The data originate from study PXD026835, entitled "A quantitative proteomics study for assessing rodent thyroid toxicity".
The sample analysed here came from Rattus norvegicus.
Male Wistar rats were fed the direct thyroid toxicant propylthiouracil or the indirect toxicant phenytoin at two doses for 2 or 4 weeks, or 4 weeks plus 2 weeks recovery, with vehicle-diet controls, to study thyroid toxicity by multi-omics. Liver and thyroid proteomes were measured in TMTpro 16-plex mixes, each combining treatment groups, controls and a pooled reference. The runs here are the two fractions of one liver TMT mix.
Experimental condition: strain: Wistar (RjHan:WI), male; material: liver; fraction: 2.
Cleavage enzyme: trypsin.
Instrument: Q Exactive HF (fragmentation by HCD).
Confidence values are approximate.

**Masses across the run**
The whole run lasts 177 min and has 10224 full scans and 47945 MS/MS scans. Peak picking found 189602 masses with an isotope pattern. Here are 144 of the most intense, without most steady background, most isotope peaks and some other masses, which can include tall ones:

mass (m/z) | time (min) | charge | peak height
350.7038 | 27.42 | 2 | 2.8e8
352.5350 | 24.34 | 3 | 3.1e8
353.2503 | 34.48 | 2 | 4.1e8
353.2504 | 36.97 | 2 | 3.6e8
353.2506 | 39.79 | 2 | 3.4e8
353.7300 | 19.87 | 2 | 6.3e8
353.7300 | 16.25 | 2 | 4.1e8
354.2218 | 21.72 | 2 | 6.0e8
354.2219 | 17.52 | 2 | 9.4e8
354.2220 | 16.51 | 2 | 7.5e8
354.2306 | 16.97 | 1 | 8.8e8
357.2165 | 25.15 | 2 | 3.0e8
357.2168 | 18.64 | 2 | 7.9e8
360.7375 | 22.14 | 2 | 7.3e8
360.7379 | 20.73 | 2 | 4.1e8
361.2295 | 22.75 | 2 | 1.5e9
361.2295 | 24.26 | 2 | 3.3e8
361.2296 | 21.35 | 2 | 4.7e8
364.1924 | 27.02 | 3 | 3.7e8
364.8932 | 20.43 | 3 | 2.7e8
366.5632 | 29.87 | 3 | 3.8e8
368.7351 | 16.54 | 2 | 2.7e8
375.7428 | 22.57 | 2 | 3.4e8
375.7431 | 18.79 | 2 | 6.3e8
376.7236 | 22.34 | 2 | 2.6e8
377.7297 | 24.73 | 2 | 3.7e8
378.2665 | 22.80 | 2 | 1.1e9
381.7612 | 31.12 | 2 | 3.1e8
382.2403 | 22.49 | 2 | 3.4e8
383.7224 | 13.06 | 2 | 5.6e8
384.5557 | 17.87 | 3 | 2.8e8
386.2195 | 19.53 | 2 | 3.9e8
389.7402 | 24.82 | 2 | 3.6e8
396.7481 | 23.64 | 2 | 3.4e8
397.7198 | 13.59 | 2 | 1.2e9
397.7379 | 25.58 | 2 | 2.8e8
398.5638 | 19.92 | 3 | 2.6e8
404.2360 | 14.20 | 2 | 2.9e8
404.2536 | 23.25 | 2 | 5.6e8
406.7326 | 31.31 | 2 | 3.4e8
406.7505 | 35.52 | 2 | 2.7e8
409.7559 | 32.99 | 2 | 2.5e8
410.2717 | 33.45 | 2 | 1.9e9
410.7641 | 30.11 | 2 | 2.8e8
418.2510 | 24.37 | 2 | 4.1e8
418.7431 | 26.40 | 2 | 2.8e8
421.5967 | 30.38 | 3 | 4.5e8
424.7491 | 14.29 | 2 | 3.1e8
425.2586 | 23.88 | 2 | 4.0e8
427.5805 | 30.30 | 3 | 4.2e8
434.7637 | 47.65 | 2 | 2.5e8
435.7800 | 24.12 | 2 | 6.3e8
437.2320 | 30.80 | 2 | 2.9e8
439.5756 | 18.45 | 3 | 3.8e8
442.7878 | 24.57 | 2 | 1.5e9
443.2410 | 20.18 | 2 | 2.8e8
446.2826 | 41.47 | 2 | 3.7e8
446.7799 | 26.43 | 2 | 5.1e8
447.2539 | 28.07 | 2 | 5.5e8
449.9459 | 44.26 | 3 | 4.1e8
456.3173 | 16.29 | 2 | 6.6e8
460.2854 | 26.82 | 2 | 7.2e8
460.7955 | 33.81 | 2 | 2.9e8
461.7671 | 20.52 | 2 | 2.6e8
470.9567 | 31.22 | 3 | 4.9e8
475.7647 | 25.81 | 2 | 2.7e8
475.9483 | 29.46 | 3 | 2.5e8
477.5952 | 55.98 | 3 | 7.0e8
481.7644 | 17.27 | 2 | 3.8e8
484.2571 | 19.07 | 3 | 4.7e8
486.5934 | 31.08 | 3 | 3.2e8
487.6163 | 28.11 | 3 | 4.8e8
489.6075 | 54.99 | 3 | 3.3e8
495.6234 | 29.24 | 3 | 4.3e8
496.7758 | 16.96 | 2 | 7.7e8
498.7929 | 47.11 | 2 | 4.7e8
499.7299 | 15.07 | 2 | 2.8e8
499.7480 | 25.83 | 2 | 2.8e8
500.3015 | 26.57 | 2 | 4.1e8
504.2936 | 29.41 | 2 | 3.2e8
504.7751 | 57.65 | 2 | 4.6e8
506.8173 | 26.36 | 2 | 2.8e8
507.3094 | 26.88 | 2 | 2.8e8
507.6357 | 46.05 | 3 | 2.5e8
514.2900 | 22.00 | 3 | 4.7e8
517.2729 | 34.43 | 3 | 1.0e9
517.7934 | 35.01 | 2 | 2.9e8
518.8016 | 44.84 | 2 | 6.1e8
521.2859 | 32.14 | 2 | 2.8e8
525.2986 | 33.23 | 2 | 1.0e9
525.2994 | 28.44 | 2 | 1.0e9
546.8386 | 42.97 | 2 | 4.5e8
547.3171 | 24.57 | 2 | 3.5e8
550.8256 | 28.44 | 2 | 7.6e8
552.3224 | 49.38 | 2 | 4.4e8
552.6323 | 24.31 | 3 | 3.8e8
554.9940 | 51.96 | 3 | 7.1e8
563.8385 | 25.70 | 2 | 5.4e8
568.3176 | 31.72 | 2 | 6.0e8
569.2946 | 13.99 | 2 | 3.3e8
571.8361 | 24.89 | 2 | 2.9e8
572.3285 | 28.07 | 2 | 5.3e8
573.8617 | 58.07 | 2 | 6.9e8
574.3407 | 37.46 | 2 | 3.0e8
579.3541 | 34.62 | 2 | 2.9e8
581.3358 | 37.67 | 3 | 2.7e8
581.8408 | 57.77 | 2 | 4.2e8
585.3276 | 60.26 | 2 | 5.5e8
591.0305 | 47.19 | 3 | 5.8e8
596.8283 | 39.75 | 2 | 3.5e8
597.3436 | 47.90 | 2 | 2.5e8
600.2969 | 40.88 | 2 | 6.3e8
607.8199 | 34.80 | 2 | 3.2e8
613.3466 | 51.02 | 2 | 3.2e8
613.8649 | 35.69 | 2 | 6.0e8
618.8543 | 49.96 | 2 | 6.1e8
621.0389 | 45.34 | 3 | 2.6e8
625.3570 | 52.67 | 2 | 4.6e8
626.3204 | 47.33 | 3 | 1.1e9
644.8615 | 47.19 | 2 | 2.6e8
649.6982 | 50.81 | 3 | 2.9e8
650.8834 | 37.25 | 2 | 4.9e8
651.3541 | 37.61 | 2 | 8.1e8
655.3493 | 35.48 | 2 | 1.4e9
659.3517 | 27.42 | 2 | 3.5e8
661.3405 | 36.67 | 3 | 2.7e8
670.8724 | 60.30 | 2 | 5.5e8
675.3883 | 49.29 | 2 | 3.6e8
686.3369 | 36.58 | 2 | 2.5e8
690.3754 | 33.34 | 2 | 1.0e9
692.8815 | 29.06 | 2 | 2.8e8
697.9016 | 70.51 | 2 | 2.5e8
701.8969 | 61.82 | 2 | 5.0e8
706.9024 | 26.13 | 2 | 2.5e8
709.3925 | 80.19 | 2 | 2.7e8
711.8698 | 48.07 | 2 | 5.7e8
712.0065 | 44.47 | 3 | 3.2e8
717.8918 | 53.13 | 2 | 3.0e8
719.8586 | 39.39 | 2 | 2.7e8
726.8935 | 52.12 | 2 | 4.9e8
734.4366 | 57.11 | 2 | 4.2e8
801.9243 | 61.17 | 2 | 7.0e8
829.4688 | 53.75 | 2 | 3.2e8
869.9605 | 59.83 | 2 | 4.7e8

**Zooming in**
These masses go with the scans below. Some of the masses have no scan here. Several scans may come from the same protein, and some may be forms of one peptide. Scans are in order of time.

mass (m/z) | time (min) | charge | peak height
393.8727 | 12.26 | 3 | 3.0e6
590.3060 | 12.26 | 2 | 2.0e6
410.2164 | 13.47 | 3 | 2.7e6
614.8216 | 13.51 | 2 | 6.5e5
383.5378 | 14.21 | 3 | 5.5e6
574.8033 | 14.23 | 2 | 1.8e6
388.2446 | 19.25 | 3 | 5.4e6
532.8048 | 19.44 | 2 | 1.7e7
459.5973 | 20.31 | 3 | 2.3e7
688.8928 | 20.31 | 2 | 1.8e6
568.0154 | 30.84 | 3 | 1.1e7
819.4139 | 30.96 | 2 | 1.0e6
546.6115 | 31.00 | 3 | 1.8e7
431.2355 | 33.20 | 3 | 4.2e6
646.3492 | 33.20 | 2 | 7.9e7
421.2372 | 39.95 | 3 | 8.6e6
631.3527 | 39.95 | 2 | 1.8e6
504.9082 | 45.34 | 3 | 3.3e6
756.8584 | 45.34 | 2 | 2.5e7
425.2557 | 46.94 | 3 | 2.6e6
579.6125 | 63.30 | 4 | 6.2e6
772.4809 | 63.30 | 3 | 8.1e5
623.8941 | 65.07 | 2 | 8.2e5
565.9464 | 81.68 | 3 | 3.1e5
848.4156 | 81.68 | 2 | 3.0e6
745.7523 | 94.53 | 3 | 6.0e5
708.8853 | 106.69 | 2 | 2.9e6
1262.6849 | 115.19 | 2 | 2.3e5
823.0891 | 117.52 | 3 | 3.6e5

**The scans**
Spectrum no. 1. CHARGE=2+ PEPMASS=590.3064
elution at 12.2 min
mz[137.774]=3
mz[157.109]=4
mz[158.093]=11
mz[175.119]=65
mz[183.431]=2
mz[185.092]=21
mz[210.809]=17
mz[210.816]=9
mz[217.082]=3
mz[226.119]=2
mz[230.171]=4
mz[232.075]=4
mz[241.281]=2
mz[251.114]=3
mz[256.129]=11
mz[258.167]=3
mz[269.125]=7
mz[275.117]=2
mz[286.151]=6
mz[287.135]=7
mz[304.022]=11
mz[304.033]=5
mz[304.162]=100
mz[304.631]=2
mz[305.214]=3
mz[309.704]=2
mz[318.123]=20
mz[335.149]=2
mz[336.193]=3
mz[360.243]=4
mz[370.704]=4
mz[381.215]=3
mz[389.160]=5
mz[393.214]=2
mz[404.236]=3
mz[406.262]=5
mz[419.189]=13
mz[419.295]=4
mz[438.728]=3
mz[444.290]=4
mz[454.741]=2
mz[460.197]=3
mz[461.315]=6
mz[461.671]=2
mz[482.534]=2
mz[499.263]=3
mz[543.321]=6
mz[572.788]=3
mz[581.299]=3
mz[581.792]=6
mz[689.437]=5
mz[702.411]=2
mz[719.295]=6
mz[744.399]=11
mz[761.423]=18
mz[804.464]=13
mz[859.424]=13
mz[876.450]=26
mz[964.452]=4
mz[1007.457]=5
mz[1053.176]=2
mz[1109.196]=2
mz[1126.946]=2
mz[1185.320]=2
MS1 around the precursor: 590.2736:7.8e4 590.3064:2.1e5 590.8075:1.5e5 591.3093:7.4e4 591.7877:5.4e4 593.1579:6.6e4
Top candidate: (+304.21)-RGGADDER
Confidence: 90%
Fragment assignments:
y(1)-18 157.109
y(1)-17 158.093
y(1) 175.119
y(2)-18 286.151
y(2)-17 287.135
y(2) 304.162
tag ion 305.214
b(5)^2 381.215
y(3) 419.189
b(6)^2 438.728
b(1) 461.315
precursor-18^2 581.299
precursor-17^2 581.792
y(7) 719.295
b(5)-17 744.399
b(5) 761.423
b(6)-17 859.424
b(6) 876.450

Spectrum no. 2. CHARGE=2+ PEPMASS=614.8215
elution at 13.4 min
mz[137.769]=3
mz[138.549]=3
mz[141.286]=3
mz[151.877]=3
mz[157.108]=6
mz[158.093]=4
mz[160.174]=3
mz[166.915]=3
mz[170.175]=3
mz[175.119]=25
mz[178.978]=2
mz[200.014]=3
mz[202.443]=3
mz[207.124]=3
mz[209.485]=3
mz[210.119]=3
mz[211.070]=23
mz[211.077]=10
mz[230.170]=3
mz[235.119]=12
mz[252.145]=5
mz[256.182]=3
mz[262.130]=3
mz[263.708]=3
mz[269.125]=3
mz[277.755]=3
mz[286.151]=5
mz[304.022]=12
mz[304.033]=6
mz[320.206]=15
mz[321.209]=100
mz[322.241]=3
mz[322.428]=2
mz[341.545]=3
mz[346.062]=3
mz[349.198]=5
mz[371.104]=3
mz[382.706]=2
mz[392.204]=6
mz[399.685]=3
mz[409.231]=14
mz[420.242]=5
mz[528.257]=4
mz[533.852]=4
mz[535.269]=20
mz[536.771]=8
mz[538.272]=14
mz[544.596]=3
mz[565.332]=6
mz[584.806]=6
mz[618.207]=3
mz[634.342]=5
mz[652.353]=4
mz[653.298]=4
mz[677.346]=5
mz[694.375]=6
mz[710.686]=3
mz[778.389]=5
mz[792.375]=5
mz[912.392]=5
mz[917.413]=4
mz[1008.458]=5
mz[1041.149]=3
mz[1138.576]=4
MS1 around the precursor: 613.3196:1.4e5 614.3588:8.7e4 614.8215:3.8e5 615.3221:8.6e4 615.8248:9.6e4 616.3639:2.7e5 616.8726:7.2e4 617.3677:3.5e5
Top candidate: (+304.21)-DDERPHR
Confidence: 95%
Fragment assignments:
y(1)-18 157.108
y(1)-17 158.093
y(1) 175.119
y(3)-17 392.204
y(3) 409.231
b(1) 420.242
b(2) 535.269
y(4) 565.332
y(5)-17 677.346
y(5) 694.375
y(6)-17 792.375

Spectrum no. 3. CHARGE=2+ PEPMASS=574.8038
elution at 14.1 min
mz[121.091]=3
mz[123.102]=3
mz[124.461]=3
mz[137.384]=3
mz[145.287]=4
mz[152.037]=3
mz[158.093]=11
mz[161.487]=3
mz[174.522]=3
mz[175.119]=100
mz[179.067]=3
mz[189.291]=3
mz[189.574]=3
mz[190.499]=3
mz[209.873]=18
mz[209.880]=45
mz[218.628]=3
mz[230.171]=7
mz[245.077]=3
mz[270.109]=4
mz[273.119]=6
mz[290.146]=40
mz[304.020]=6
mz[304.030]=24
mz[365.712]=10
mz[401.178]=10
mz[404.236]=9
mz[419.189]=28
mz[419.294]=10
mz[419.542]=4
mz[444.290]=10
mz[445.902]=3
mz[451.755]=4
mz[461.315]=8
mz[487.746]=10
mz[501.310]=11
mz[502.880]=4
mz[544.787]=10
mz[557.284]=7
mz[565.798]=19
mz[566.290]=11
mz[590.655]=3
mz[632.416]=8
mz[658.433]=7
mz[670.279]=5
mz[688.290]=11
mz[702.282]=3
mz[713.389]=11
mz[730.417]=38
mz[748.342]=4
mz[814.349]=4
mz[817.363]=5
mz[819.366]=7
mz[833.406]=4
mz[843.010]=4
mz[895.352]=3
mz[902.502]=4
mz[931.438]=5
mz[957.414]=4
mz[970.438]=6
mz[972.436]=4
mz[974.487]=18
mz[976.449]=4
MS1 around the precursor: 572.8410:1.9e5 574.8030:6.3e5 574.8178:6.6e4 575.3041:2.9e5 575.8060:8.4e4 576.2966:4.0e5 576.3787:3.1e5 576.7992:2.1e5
Top candidate: (+304.21)-RGPDEDR
Confidence: 85%
Fragment assignments:
y(1)-17 158.093
y(1) 175.119
DE internal 245.077
GPD internal 270.109
y(2)-17 273.119
y(2) 290.146
b(4)^2 365.712
y(3)-18 401.178
y(3) 419.189
b(1) 461.315
b(6)^2 487.746
b(2)-17 501.310
precursor-18^2 565.798
precursor-17^2 566.290
y(6)-18 670.279
y(6) 688.290
b(4)-17 713.389
b(4) 730.417
b(6) 974.487

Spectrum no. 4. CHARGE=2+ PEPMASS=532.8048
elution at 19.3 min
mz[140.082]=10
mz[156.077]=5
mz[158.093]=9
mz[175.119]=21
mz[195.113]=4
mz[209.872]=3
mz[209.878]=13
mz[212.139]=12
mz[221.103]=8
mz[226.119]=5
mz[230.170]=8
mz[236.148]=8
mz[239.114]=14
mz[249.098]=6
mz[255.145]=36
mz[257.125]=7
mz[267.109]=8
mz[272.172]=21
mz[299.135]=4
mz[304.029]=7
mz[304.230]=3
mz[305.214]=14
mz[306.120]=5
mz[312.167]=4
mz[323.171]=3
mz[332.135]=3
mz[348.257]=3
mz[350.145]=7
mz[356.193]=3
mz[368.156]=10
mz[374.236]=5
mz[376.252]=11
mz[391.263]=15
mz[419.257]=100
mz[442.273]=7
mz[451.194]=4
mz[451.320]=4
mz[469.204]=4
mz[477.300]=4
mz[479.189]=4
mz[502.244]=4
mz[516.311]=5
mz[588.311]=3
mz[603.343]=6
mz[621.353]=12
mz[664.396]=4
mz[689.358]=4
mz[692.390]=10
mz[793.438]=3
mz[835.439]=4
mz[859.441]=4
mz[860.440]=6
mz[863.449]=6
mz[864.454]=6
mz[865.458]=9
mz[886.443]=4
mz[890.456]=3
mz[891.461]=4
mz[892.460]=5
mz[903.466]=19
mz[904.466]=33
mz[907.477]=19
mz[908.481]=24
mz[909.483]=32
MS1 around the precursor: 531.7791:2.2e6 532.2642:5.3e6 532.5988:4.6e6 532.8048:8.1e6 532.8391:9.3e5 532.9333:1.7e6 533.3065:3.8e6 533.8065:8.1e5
Top candidate: (+304.21)-ATGSATPR
Confidence: 99%
Fragment assignments:
y(1)-17 158.093
y(1) 175.119
y(2)-17 255.145
y(2) 272.172
tag ion 305.214
a(1) 348.257
y(3)-17 356.193
b(1) 376.252
b(2) 477.300
b(3)-18 516.311
y(6) 588.311
b(4)-18 603.343
b(4) 621.353
a(5) 664.396
y(7) 689.358
b(5) 692.390
b(6) 793.438

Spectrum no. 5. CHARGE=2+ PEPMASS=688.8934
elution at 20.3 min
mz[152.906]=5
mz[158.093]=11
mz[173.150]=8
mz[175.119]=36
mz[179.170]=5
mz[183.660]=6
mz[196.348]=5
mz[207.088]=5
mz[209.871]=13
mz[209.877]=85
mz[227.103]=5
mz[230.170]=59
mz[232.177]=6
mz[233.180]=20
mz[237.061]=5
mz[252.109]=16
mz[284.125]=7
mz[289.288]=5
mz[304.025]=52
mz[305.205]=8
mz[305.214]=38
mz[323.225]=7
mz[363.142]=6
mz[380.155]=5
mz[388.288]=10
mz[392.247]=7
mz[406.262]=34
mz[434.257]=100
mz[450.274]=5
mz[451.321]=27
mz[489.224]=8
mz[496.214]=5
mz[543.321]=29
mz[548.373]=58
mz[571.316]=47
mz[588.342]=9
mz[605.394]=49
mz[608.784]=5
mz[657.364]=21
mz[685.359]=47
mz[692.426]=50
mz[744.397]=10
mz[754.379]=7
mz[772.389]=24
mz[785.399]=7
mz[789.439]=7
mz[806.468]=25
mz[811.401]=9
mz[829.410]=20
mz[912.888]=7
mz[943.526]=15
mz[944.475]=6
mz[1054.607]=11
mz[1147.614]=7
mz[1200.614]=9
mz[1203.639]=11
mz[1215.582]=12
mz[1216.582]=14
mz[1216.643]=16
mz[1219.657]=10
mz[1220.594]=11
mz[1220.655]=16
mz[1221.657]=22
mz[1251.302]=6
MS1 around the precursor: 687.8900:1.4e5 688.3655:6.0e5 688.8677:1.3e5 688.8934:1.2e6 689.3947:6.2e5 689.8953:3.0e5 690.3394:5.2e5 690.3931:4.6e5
Top candidate: (+304.21)-EHNSGPK(+304.21)
Confidence: 99%
Fragment assignments:
HN internal 252.109
tag ion 305.214
a(1) 406.262
b(1) 434.257
y(1) 451.321
a(2) 543.321
y(2) 548.373
b(2) 571.316
y(3) 605.394
a(3) 657.364
b(3) 685.359
y(4) 692.426
a(4) 744.397
b(4)-18 754.379
b(4) 772.389
y(5)-17 789.439
y(5) 806.468
b(5)-18 811.401
b(5) 829.410
y(6) 943.526

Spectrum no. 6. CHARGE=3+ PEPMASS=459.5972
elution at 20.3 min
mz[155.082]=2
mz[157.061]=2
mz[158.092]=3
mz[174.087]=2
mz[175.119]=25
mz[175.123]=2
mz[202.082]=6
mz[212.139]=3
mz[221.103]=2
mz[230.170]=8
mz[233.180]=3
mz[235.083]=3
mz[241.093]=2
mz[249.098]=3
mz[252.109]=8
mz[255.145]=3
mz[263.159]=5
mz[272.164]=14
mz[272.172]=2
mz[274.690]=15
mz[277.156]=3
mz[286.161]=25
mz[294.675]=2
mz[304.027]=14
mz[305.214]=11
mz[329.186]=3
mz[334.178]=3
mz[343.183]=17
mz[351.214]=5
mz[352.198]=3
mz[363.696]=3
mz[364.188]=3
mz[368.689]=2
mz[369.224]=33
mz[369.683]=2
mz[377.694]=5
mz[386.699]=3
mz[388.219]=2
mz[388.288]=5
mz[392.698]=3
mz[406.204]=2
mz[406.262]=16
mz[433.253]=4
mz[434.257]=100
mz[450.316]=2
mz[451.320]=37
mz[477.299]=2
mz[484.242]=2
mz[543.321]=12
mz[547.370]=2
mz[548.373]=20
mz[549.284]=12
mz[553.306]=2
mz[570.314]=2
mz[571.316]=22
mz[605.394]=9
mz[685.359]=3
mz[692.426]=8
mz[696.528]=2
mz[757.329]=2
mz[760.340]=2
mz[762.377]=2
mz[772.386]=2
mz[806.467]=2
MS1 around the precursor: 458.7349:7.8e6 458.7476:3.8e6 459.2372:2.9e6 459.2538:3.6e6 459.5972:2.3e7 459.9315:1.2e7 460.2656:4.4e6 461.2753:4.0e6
Same neutral mass as scan 5, at another charge and at about the same time. Shared peaks include scan 5's b(2), b(3), b(4), y(1), y(2), y(3), y(4) and y(5).
Top candidate: (+304.21)-EHNSGPK(+304.21)
Confidence: 99%
Fragment assignments:
GP internal 155.082
NS-28 internal 174.087
NS internal 202.082
HN internal 252.109
y(2)^2 274.690
b(2)-18^2 277.156
b(2)^2 286.161
tag ion 305.214
b(3)-18^2 334.178
b(3)^2 343.183
b(4)-18^2 377.694
b(4)^2 386.699
b(5)-18^2 406.204
a(1) 406.262
b(1) 434.257
y(1) 451.320
a(2) 543.321
y(2) 548.373
b(2)-18 553.306
b(2) 571.316
y(3) 605.394
b(3) 685.359
y(4) 692.426
b(4) 772.386
y(5) 806.467

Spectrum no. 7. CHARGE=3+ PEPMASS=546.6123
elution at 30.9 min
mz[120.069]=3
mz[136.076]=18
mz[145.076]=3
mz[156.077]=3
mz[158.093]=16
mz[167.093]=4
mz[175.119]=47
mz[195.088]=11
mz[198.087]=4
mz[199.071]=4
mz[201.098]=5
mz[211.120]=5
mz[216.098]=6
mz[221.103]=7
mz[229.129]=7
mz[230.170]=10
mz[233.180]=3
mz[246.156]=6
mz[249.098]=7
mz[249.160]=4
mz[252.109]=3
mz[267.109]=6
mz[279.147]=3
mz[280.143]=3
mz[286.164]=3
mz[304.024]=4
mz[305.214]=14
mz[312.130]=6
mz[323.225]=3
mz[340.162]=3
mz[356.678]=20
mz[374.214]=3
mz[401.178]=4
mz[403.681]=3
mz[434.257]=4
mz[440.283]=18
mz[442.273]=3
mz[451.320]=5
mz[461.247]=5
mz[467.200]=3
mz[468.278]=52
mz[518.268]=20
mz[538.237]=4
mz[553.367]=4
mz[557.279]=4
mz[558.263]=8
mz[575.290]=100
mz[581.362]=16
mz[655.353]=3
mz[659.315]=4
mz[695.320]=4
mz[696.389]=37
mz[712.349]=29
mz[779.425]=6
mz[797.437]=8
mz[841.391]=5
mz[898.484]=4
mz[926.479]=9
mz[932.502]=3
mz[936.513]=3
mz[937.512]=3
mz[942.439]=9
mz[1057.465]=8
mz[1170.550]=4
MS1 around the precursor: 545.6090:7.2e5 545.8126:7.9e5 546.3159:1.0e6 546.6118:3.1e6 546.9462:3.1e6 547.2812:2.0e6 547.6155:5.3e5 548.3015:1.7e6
Top candidate: (+304.21)-YIDTEHGGSQAR
Confidence: 99%
Fragment assignments:
Imm-Y 136.076
y(1)-17 158.093
HG-28 internal 167.093
y(1) 175.119
HG internal 195.088
SQ-18 internal 198.087
SQ internal 216.098
y(2)-17 229.129
y(2) 246.156
EH-18 internal 249.098
HGG internal 252.109
EH internal 267.109
tag ion 305.214
y(7)^2 356.678
y(3) 374.214
a(1) 440.283
y(4) 461.247
b(1) 468.278
y(5) 518.268
a(2) 553.367
y(6)-18 557.279
y(6)-17 558.263
y(6) 575.290
b(2) 581.362
y(7)-17 695.320
b(3) 696.389
y(7) 712.349
b(4)-18 779.425
b(4) 797.437
y(8) 841.391
a(5) 898.484
b(5) 926.479
y(9) 942.439
y(10) 1057.465
y(11) 1170.550

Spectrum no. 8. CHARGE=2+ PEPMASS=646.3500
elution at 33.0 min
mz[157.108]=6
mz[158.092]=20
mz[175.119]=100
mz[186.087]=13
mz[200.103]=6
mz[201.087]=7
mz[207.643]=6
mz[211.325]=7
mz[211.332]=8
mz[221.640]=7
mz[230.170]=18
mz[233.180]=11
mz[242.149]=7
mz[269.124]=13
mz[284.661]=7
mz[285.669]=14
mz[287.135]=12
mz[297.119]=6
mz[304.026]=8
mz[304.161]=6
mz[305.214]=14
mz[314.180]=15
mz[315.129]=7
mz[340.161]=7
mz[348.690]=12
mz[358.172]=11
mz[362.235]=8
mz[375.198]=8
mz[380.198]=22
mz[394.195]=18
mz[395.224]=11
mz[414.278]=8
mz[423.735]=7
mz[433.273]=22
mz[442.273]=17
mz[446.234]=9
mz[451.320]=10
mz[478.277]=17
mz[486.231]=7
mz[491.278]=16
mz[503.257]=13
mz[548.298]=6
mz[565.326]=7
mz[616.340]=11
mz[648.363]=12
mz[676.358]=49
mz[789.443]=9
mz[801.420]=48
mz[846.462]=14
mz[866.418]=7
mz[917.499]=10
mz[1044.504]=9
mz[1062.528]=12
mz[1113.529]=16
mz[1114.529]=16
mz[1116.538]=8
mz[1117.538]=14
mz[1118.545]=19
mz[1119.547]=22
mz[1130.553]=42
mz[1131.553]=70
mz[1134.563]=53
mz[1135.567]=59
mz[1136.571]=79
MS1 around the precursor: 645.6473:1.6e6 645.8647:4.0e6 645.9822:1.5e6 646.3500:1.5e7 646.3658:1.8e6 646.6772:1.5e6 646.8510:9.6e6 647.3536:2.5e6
Top candidate: (+304.21)-GEGQLGAAER
Confidence: 99%
Fragment assignments:
y(1)-18 157.108
y(1)-17 158.092
y(1) 175.119
GAA internal 200.103
LGA internal 242.149
y(2)-17 287.135
EGQ-18 internal 297.119
y(2) 304.161
tag ion 305.214
EGQ internal 315.129
y(3)-17 358.172
b(1) 362.235
y(3) 375.198
y(4) 446.234
y(5)-17 486.231
b(2) 491.278
y(5) 503.257
b(3) 548.298
y(6) 616.340
a(4) 648.363
b(4) 676.358
b(5) 789.443
y(8) 801.420
b(6) 846.462
b(7) 917.499

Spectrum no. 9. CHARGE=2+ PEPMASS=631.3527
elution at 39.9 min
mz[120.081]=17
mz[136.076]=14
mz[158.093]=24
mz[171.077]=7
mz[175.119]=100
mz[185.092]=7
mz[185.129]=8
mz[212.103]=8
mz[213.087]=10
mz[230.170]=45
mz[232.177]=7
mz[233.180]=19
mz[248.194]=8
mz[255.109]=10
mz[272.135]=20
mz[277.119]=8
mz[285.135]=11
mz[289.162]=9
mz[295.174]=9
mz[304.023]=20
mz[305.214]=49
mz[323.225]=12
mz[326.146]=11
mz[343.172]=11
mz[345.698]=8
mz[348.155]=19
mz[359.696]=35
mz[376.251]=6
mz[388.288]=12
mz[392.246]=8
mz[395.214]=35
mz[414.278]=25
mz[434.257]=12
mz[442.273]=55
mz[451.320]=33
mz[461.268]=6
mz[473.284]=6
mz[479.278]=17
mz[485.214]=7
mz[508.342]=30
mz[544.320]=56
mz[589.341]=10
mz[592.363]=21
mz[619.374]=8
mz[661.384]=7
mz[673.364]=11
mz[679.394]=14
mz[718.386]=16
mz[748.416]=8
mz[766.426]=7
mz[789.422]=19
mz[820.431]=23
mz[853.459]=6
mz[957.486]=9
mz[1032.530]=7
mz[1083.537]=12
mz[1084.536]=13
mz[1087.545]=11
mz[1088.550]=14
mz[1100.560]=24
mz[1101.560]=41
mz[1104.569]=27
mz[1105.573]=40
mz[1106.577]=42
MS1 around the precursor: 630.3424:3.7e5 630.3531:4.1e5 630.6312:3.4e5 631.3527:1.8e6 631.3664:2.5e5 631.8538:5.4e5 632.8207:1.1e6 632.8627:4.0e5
Top candidate: (+304.21)-HFEALANR
Confidence: 99%
Fragment assignments:
Imm-F 120.081
y(1)-17 158.093
y(1) 175.119
y(2)-17 272.135
y(2) 289.162
tag ion 305.214
y(3)-17 343.172
FEA internal 348.155
b(4)^2 395.214
a(1) 414.278
b(1) 442.273
y(4) 473.284
y(5) 544.320
b(2) 589.341
y(6) 673.364
b(3) 718.386
b(4) 789.422
y(7) 820.431
Looks chimeric with: (+304.21)-SSLSSSETSSQGK(+304.21) [z=3] - y(1) 451.320, b(2) 479.278, y(2) 508.342, b(3) 592.363, b(4) 679.394, b(5) 766.426, b(6) 853.459

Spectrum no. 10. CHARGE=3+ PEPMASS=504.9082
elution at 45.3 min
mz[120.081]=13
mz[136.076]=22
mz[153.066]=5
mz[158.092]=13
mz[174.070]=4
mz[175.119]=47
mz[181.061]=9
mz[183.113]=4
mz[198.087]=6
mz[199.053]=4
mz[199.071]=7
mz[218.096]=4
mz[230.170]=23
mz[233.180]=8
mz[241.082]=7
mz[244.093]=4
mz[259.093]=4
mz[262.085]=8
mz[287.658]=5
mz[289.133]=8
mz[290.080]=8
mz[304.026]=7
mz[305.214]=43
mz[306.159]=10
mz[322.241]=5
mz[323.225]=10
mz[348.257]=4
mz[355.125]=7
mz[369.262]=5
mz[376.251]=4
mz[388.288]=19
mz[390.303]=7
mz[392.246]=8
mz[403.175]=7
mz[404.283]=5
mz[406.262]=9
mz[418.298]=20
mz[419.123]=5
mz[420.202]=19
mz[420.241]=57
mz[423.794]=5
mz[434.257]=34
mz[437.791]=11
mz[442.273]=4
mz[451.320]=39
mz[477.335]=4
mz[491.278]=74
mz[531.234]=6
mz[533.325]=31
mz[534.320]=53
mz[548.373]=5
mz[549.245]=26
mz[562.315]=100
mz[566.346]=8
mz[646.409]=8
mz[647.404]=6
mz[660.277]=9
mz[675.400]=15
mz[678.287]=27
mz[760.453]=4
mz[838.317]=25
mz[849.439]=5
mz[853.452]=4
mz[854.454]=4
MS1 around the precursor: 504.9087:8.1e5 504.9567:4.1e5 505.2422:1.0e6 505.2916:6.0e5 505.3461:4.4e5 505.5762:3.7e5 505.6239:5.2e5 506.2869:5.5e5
Top candidate: (+304.21)-EGALC(+57.02)EENMR
Confidence: 99%
Fragment assignments:
y(1)-17 158.092
y(1) 175.119
EE-18 internal 241.082
EN internal 244.093
EE internal 259.093
C(+57.02)E-28 internal 262.085
y(2)-17 289.133
C(+57.02)E internal 290.080
tag ion 305.214
y(2) 306.159
y(3)-17 403.175
a(1) 406.262
C(+57.02)EE internal 419.123
y(3) 420.202
b(1) 434.257
b(2) 491.278
y(4)-18 531.234
a(3) 534.320
y(4) 549.245
b(3) 562.315
a(4) 647.404
y(5)-18 660.277
b(4) 675.400
y(5) 678.287
y(6) 838.317

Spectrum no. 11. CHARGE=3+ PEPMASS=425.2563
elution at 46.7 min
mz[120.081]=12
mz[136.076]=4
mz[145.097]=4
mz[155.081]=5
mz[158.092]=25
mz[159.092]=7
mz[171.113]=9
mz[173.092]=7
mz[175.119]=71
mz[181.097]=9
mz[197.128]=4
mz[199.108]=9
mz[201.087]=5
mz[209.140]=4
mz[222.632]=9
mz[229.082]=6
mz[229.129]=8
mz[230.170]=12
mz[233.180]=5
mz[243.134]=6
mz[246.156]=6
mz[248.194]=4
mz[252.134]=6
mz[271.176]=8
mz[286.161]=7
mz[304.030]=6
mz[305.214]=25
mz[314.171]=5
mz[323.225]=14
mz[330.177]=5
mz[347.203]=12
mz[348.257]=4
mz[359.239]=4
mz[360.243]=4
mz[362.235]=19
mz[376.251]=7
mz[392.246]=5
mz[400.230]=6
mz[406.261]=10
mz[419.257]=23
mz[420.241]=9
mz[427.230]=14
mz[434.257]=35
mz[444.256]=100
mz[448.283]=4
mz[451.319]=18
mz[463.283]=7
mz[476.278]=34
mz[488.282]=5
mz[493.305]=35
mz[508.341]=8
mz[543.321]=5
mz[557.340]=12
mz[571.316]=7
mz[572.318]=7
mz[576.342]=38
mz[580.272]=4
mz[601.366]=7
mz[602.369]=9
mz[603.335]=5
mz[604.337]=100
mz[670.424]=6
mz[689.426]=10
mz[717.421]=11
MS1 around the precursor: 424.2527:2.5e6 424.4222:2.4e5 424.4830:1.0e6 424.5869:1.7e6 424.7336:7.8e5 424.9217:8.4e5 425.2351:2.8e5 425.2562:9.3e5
Top candidate: (+304.21)-GGGQIIPTAR
Confidence: 99%
Fragment assignments:
TA-28 internal 145.097
TA-18 internal 155.081
y(1)-17 158.092
PT-28 internal 171.113
TA internal 173.092
y(1) 175.119
PT-18 internal 181.097
PT internal 199.108
y(4)^2 222.632
y(2)-17 229.129
y(2) 246.156
tag ion 305.214
y(3)-17 330.177
y(3) 347.203
b(1) 362.235
b(2) 419.257
y(4)-17 427.230
y(4) 444.256
a(3) 448.283
b(3) 476.278
y(5) 557.340
a(4) 576.342
b(4) 604.337
y(6) 670.424
a(5) 689.426
b(5) 717.421

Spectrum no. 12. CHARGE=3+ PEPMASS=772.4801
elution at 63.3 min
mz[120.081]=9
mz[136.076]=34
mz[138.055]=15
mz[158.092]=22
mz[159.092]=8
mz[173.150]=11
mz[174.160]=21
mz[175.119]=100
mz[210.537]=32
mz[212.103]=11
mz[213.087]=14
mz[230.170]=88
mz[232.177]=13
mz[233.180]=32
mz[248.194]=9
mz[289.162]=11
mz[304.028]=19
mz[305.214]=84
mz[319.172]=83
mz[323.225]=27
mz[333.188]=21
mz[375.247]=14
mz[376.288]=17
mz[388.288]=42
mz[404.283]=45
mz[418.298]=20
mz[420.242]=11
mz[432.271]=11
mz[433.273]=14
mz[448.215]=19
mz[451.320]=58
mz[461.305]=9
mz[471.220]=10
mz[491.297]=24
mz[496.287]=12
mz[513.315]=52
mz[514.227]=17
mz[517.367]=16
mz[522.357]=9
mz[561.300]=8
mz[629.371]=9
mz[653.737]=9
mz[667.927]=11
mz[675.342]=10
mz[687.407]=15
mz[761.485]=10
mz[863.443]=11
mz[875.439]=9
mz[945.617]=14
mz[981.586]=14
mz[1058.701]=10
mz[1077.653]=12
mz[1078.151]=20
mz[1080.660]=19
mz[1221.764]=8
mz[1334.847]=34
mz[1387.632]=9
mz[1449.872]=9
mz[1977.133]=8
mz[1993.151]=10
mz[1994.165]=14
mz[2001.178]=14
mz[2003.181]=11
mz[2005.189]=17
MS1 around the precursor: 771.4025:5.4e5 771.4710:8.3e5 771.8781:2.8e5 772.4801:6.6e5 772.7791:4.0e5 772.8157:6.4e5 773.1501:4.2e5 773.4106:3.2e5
Top candidate: (+304.21)-K(+304.21)EDLYLK(+304.21)PIQR
Confidence: 99%
Fragment assignments:
Imm-Y 136.076
y(1)-17 158.092
y(1) 175.119
tag ion 305.214
b(3)^2 491.297
y(4)-17 496.287
y(4) 513.315
b(5)^2 629.371
y(8)^2 667.927
y(5) 945.617
b(3) 981.586
y(6) 1058.701
b(4)-17 1077.653
y(7) 1221.764
y(8) 1334.847
y(9) 1449.872

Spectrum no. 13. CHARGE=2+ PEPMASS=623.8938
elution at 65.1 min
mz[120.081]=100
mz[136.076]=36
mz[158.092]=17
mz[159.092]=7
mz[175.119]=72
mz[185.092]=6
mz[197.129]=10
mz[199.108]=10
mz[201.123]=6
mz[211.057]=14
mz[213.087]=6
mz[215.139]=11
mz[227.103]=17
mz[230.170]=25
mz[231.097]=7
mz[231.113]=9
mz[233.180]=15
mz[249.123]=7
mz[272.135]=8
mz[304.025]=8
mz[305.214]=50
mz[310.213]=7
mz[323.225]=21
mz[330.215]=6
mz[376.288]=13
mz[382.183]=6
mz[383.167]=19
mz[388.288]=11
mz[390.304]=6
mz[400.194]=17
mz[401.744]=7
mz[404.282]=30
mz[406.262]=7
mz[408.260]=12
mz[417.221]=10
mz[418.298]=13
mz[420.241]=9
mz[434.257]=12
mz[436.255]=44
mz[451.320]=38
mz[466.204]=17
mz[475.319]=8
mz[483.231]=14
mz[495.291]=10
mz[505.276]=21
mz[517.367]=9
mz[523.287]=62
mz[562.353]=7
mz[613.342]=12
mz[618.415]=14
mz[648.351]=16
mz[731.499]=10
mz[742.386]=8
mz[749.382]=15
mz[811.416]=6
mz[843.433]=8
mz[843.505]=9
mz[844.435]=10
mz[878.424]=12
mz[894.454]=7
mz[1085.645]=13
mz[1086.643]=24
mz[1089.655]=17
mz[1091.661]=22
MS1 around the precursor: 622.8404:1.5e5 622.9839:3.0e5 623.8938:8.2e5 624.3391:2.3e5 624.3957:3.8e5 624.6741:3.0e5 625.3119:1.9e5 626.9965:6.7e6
Top candidate: (+304.21)-VITLVQNR
Confidence: 99%
Fragment assignments:
y(1)-17 158.092
y(1) 175.119
y(2)-17 272.135
tag ion 305.214
a(1) 376.288
y(3)-17 400.194
b(1) 404.282
y(3) 417.221
b(2) 517.367
b(3) 618.415
b(4) 731.499
y(7) 843.505

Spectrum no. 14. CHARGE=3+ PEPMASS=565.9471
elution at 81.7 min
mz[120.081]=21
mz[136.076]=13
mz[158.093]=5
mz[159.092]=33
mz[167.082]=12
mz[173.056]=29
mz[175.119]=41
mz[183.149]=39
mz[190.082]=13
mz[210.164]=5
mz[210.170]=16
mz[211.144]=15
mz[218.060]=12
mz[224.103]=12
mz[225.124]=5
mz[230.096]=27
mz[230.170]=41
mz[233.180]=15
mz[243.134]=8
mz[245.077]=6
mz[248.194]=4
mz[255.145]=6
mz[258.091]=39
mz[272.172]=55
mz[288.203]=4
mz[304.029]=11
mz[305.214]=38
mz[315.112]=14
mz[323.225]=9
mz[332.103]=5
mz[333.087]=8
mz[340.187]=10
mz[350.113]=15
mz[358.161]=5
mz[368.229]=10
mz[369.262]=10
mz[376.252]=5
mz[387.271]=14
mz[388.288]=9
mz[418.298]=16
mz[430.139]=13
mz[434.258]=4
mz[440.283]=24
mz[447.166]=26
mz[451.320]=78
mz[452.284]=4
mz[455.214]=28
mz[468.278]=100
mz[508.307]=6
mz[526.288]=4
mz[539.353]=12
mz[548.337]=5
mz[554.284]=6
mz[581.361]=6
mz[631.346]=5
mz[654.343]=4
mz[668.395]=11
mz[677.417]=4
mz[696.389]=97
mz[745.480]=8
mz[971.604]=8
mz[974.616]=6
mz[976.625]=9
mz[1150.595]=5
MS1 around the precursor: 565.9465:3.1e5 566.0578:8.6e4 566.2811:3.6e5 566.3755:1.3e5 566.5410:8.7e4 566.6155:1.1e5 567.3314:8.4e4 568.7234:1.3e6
Top candidate: (+304.21)-YVEPIEDVPC(+57.02)GN
Confidence: 99%
Fragment assignments:
Imm-Y 136.076
y(2)-17 173.056
y(2) 190.082
tag ion 305.214
PC(+57.02)G internal 315.112
y(3)-18 332.103
y(3)-17 333.087
EPI internal 340.187
y(3) 350.113
IED internal 358.161
y(4)-17 430.139
a(1) 440.283
y(4) 447.166
PIED internal 455.214
b(1) 468.278
a(2) 539.353
PIEDV internal 554.284
a(3) 668.395
b(3) 696.389
b(7) 1150.595

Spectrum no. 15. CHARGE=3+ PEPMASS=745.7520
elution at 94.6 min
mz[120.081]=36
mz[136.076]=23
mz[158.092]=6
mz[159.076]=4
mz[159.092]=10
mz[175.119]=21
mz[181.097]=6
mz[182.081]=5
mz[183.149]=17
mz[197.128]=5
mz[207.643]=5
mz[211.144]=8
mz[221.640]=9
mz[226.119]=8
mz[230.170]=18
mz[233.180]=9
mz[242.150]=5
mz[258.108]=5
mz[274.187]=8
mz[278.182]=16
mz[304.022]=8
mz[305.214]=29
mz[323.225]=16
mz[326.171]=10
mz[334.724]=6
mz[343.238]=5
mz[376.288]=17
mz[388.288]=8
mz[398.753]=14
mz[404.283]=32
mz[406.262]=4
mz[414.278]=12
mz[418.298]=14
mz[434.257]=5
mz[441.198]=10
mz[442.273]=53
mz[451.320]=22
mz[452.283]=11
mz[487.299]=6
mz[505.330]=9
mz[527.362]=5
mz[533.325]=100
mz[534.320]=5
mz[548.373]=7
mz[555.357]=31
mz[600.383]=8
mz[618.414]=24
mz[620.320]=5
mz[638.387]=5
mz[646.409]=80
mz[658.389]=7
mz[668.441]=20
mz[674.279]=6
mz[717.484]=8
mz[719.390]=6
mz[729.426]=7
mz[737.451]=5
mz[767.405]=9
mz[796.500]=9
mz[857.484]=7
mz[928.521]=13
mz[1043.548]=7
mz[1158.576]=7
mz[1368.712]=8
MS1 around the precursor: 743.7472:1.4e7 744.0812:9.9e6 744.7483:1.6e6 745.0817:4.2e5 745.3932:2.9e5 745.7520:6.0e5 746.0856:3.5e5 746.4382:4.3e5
Top candidate: (+304.21)-HLLQAPLDDAQEILQAR
Confidence: 99%
Fragment assignments:
y(1)-17 158.092
y(1) 175.119
b(1)^2 221.640
b(2)^2 278.182
tag ion 305.214
PLD internal 326.171
b(3)^2 334.724
b(4)^2 398.753
a(1) 414.278
PLDD internal 441.198
b(1) 442.273
y(4) 487.299
a(2) 527.362
b(2) 555.357
y(5) 600.383
b(3) 668.441
y(6) 729.426
b(4) 796.500
y(7) 857.484
y(8) 928.521
y(9) 1043.548
y(10) 1158.576
y(12) 1368.712

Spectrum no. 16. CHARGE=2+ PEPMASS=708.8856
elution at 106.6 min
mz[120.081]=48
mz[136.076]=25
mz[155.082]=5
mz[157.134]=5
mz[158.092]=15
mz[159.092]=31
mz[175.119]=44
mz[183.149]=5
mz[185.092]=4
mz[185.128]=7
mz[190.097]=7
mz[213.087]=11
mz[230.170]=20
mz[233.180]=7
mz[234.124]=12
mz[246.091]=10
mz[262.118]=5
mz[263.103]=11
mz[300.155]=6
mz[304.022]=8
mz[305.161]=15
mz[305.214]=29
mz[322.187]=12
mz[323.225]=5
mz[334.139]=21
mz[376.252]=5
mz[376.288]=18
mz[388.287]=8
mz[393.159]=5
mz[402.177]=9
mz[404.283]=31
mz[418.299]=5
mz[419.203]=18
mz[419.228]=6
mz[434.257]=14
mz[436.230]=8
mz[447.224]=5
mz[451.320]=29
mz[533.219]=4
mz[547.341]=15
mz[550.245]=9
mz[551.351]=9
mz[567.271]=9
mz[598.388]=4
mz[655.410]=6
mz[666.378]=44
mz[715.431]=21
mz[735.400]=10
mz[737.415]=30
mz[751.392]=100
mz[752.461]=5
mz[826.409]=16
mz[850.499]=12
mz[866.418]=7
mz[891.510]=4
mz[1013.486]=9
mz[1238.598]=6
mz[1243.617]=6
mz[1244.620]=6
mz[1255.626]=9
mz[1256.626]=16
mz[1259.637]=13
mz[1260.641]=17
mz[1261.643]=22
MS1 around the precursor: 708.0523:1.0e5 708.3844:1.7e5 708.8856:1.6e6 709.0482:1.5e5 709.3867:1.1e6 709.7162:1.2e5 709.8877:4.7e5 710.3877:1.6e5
Top candidate: (+304.21)-VFDAIMNFR
Confidence: 99%
Fragment assignments:
Imm-F 120.081
AI-28 internal 157.134
y(1)-17 158.092
y(1) 175.119
AI internal 185.128
NF-28 internal 234.124
MN internal 246.091
NF internal 262.118
FD internal 263.103
DAI internal 300.155
y(2)-17 305.161
tag ion 305.214
y(2) 322.187
FDA internal 334.139
a(1) 376.288
MNF internal 393.159
b(1) 404.283
y(3)-17 419.203
y(3) 436.230
FDAI internal 447.224
y(4)-17 550.245
b(2) 551.351
y(4) 567.271
b(3) 666.378
b(4) 737.415
y(6) 751.392
b(5) 850.499
y(7) 866.418
y(8) 1013.486

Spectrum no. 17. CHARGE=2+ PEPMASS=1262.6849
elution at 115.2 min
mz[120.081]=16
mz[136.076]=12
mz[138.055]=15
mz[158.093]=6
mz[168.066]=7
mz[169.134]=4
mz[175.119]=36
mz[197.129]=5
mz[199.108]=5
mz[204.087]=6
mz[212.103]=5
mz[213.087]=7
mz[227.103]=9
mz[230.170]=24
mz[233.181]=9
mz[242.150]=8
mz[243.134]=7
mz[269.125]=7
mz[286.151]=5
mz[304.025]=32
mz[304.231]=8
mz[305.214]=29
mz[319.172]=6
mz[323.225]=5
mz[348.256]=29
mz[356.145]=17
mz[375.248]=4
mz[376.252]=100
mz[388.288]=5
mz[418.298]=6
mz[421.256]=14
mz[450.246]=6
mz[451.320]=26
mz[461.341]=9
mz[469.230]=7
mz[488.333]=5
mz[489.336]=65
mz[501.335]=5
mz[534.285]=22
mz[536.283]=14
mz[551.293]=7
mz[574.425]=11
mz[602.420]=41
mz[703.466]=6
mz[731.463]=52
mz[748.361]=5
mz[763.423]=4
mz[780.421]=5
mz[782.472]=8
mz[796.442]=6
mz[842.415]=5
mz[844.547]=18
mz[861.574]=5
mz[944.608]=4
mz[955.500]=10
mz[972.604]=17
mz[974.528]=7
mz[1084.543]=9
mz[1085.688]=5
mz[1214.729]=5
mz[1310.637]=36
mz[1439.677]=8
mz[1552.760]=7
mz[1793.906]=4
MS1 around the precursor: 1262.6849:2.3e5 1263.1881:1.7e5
Top candidate: (+304.21)-ALLELQLEPEELYQTFQR
Confidence: 99%
Fragment assignments:
Imm-F 120.081
Imm-Y 136.076
y(1)-17 158.093
y(1) 175.119
EP-28 internal 199.108
EP internal 227.103
LQ internal 242.150
LE internal 243.134
y(2)-17 286.151
tag ion 305.214
a(1) 348.256
EPE internal 356.145
b(1) 376.252
y(3) 450.246
a(2) 461.341
LEPE internal 469.230
b(2) 489.336
y(4) 551.293
a(3) 574.425
b(3) 602.420
a(4) 703.466
b(4) 731.463
y(6) 842.415
b(5) 844.547
a(6) 944.608
y(7) 955.500
b(6) 972.604
y(8) 1084.543
b(7) 1085.688
b(8) 1214.729
y(10) 1310.637
y(11) 1439.677
y(12) 1552.760
y(14) 1793.906

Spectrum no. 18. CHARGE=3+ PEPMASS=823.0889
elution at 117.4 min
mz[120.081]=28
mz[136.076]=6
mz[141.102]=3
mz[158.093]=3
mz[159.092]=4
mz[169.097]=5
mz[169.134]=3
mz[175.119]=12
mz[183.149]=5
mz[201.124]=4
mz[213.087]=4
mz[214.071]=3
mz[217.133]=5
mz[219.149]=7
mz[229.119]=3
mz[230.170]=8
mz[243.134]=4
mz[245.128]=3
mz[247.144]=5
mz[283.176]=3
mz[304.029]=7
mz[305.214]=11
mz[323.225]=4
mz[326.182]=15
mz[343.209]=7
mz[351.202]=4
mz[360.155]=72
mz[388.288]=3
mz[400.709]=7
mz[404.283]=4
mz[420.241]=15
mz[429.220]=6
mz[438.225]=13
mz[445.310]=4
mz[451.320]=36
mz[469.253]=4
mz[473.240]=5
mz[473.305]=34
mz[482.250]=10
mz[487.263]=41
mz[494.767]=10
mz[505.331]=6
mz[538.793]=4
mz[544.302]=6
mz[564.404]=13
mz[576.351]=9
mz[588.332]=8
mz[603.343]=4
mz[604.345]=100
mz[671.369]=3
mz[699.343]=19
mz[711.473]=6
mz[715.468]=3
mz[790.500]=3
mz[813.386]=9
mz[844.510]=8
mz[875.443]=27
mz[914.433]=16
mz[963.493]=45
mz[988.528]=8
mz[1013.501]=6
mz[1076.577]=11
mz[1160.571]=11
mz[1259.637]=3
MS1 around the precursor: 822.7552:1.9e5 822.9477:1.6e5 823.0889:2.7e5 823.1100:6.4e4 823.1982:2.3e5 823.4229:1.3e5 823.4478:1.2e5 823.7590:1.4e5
Top candidate: (+304.21)-PAMPFDLMVFVTNPDGSPAR at M+1
Confidence: 90%
Fragment assignments:
Imm-F 120.081
PA-28 internal 141.102
y(1)-17 158.093
PA internal 169.097
y(1) 175.119
VT internal 201.124
PD internal 213.087
PF-28 internal 217.133
VF-28 internal 219.149
DL internal 229.119
PF internal 245.128
VF internal 247.144
tag ion 305.214
y(3)-17 326.182
y(3) 343.209
PFD internal 360.155
a(2) 445.310
y(5)-18 469.253
PFDL internal 473.240
b(2) 473.305
y(5) 487.263
a(3) 576.351
b(3) 604.345
y(7) 699.343
y(8) 813.386
y(9) 914.433
b(6) 963.493
y(10) 1013.501
b(7) 1076.577
y(11) 1160.571
y(12) 1259.637

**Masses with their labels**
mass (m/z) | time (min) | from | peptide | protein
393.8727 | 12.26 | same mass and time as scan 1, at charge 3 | (+304.21)-RGGADDER | Eif3a
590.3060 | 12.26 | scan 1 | (+304.21)-RGGADDER | Eif3a
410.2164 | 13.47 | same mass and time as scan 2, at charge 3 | (+304.21)-DDERPHR | Eif3a
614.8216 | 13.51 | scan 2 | (+304.21)-DDERPHR | Eif3a
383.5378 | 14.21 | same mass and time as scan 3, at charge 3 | (+304.21)-RGPDEDR | Eif3a
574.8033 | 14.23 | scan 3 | (+304.21)-RGPDEDR | Eif3a
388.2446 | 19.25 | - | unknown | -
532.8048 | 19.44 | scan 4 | (+304.21)-ATGSATPR | H4f3
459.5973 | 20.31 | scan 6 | (+304.21)-EHNSGPK(+304.21) | Suclg1
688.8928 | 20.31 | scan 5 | (+304.21)-EHNSGPK(+304.21) | Suclg1
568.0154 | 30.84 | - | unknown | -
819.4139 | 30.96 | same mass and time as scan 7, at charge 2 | (+304.21)-YIDTEHGGSQAR | Sec23a
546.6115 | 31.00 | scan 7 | (+304.21)-YIDTEHGGSQAR | Sec23a
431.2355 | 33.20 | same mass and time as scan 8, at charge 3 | (+304.21)-GEGQLGAAER | Eef2
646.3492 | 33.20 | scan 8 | (+304.21)-GEGQLGAAER | Eef2
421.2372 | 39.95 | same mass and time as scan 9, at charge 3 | (+304.21)-HFEALANR | Sec23a
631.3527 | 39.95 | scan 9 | (+304.21)-HFEALANR | Sec23a
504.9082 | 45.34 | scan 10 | (+304.21)-EGALC(+57.02)EENMR | Eef2
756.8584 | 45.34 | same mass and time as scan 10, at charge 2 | (+304.21)-EGALC(+57.02)EENMR | Eef2
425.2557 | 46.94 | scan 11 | (+304.21)-GGGQIIPTAR | Eef2
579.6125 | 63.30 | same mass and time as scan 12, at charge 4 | (+304.21)-K(+304.21)EDLYLK(+304.21)PIQR | Eef2
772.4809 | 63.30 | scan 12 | (+304.21)-K(+304.21)EDLYLK(+304.21)PIQR | Eef2
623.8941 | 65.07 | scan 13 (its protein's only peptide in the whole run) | (+304.21)-VITLVQNR | Alg5 (rests on one peptide)
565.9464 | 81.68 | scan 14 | (+304.21)-YVEPIEDVPC(+57.02)GN | Eef2
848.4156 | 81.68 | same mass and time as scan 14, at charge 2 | (+304.21)-YVEPIEDVPC(+57.02)GN | Eef2
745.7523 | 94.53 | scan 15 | (+304.21)-HLLQAPLDDAQEILQAR | a variant or close relative of Sec23a
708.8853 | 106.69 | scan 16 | (+304.21)-VFDAIMNFR | Eef2
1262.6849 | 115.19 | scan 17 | (+304.21)-ALLELQLEPEELYQTFQR | Eef2
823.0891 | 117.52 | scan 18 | (+304.21)-PAMPFDLMVFVTNPDGSPAR at M+1 | C3

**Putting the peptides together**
- Scans 1, 2 and 3: 3 peptides of Eukaryotic translation initiation factor 3 subunit A (Eif3a, Q1JU68). These scans cover residues 924-930, 970-976 and 1060-1067 of its 1354 residues.
- Scans 7, 9 and 15: 3 peptides of Protein transport protein SEC23 (Sec23a, F7F6X6) or of its close relatives.
- Scans 8, 10, 11, 12, 14, 16 and 17: 7 peptides of Elongation factor 2 (Eef2, P05197). These scans cover residues 163-180, 240-249, 300-308, 439-449, 457-468, 689-698 and 717-726 of its 858 residues.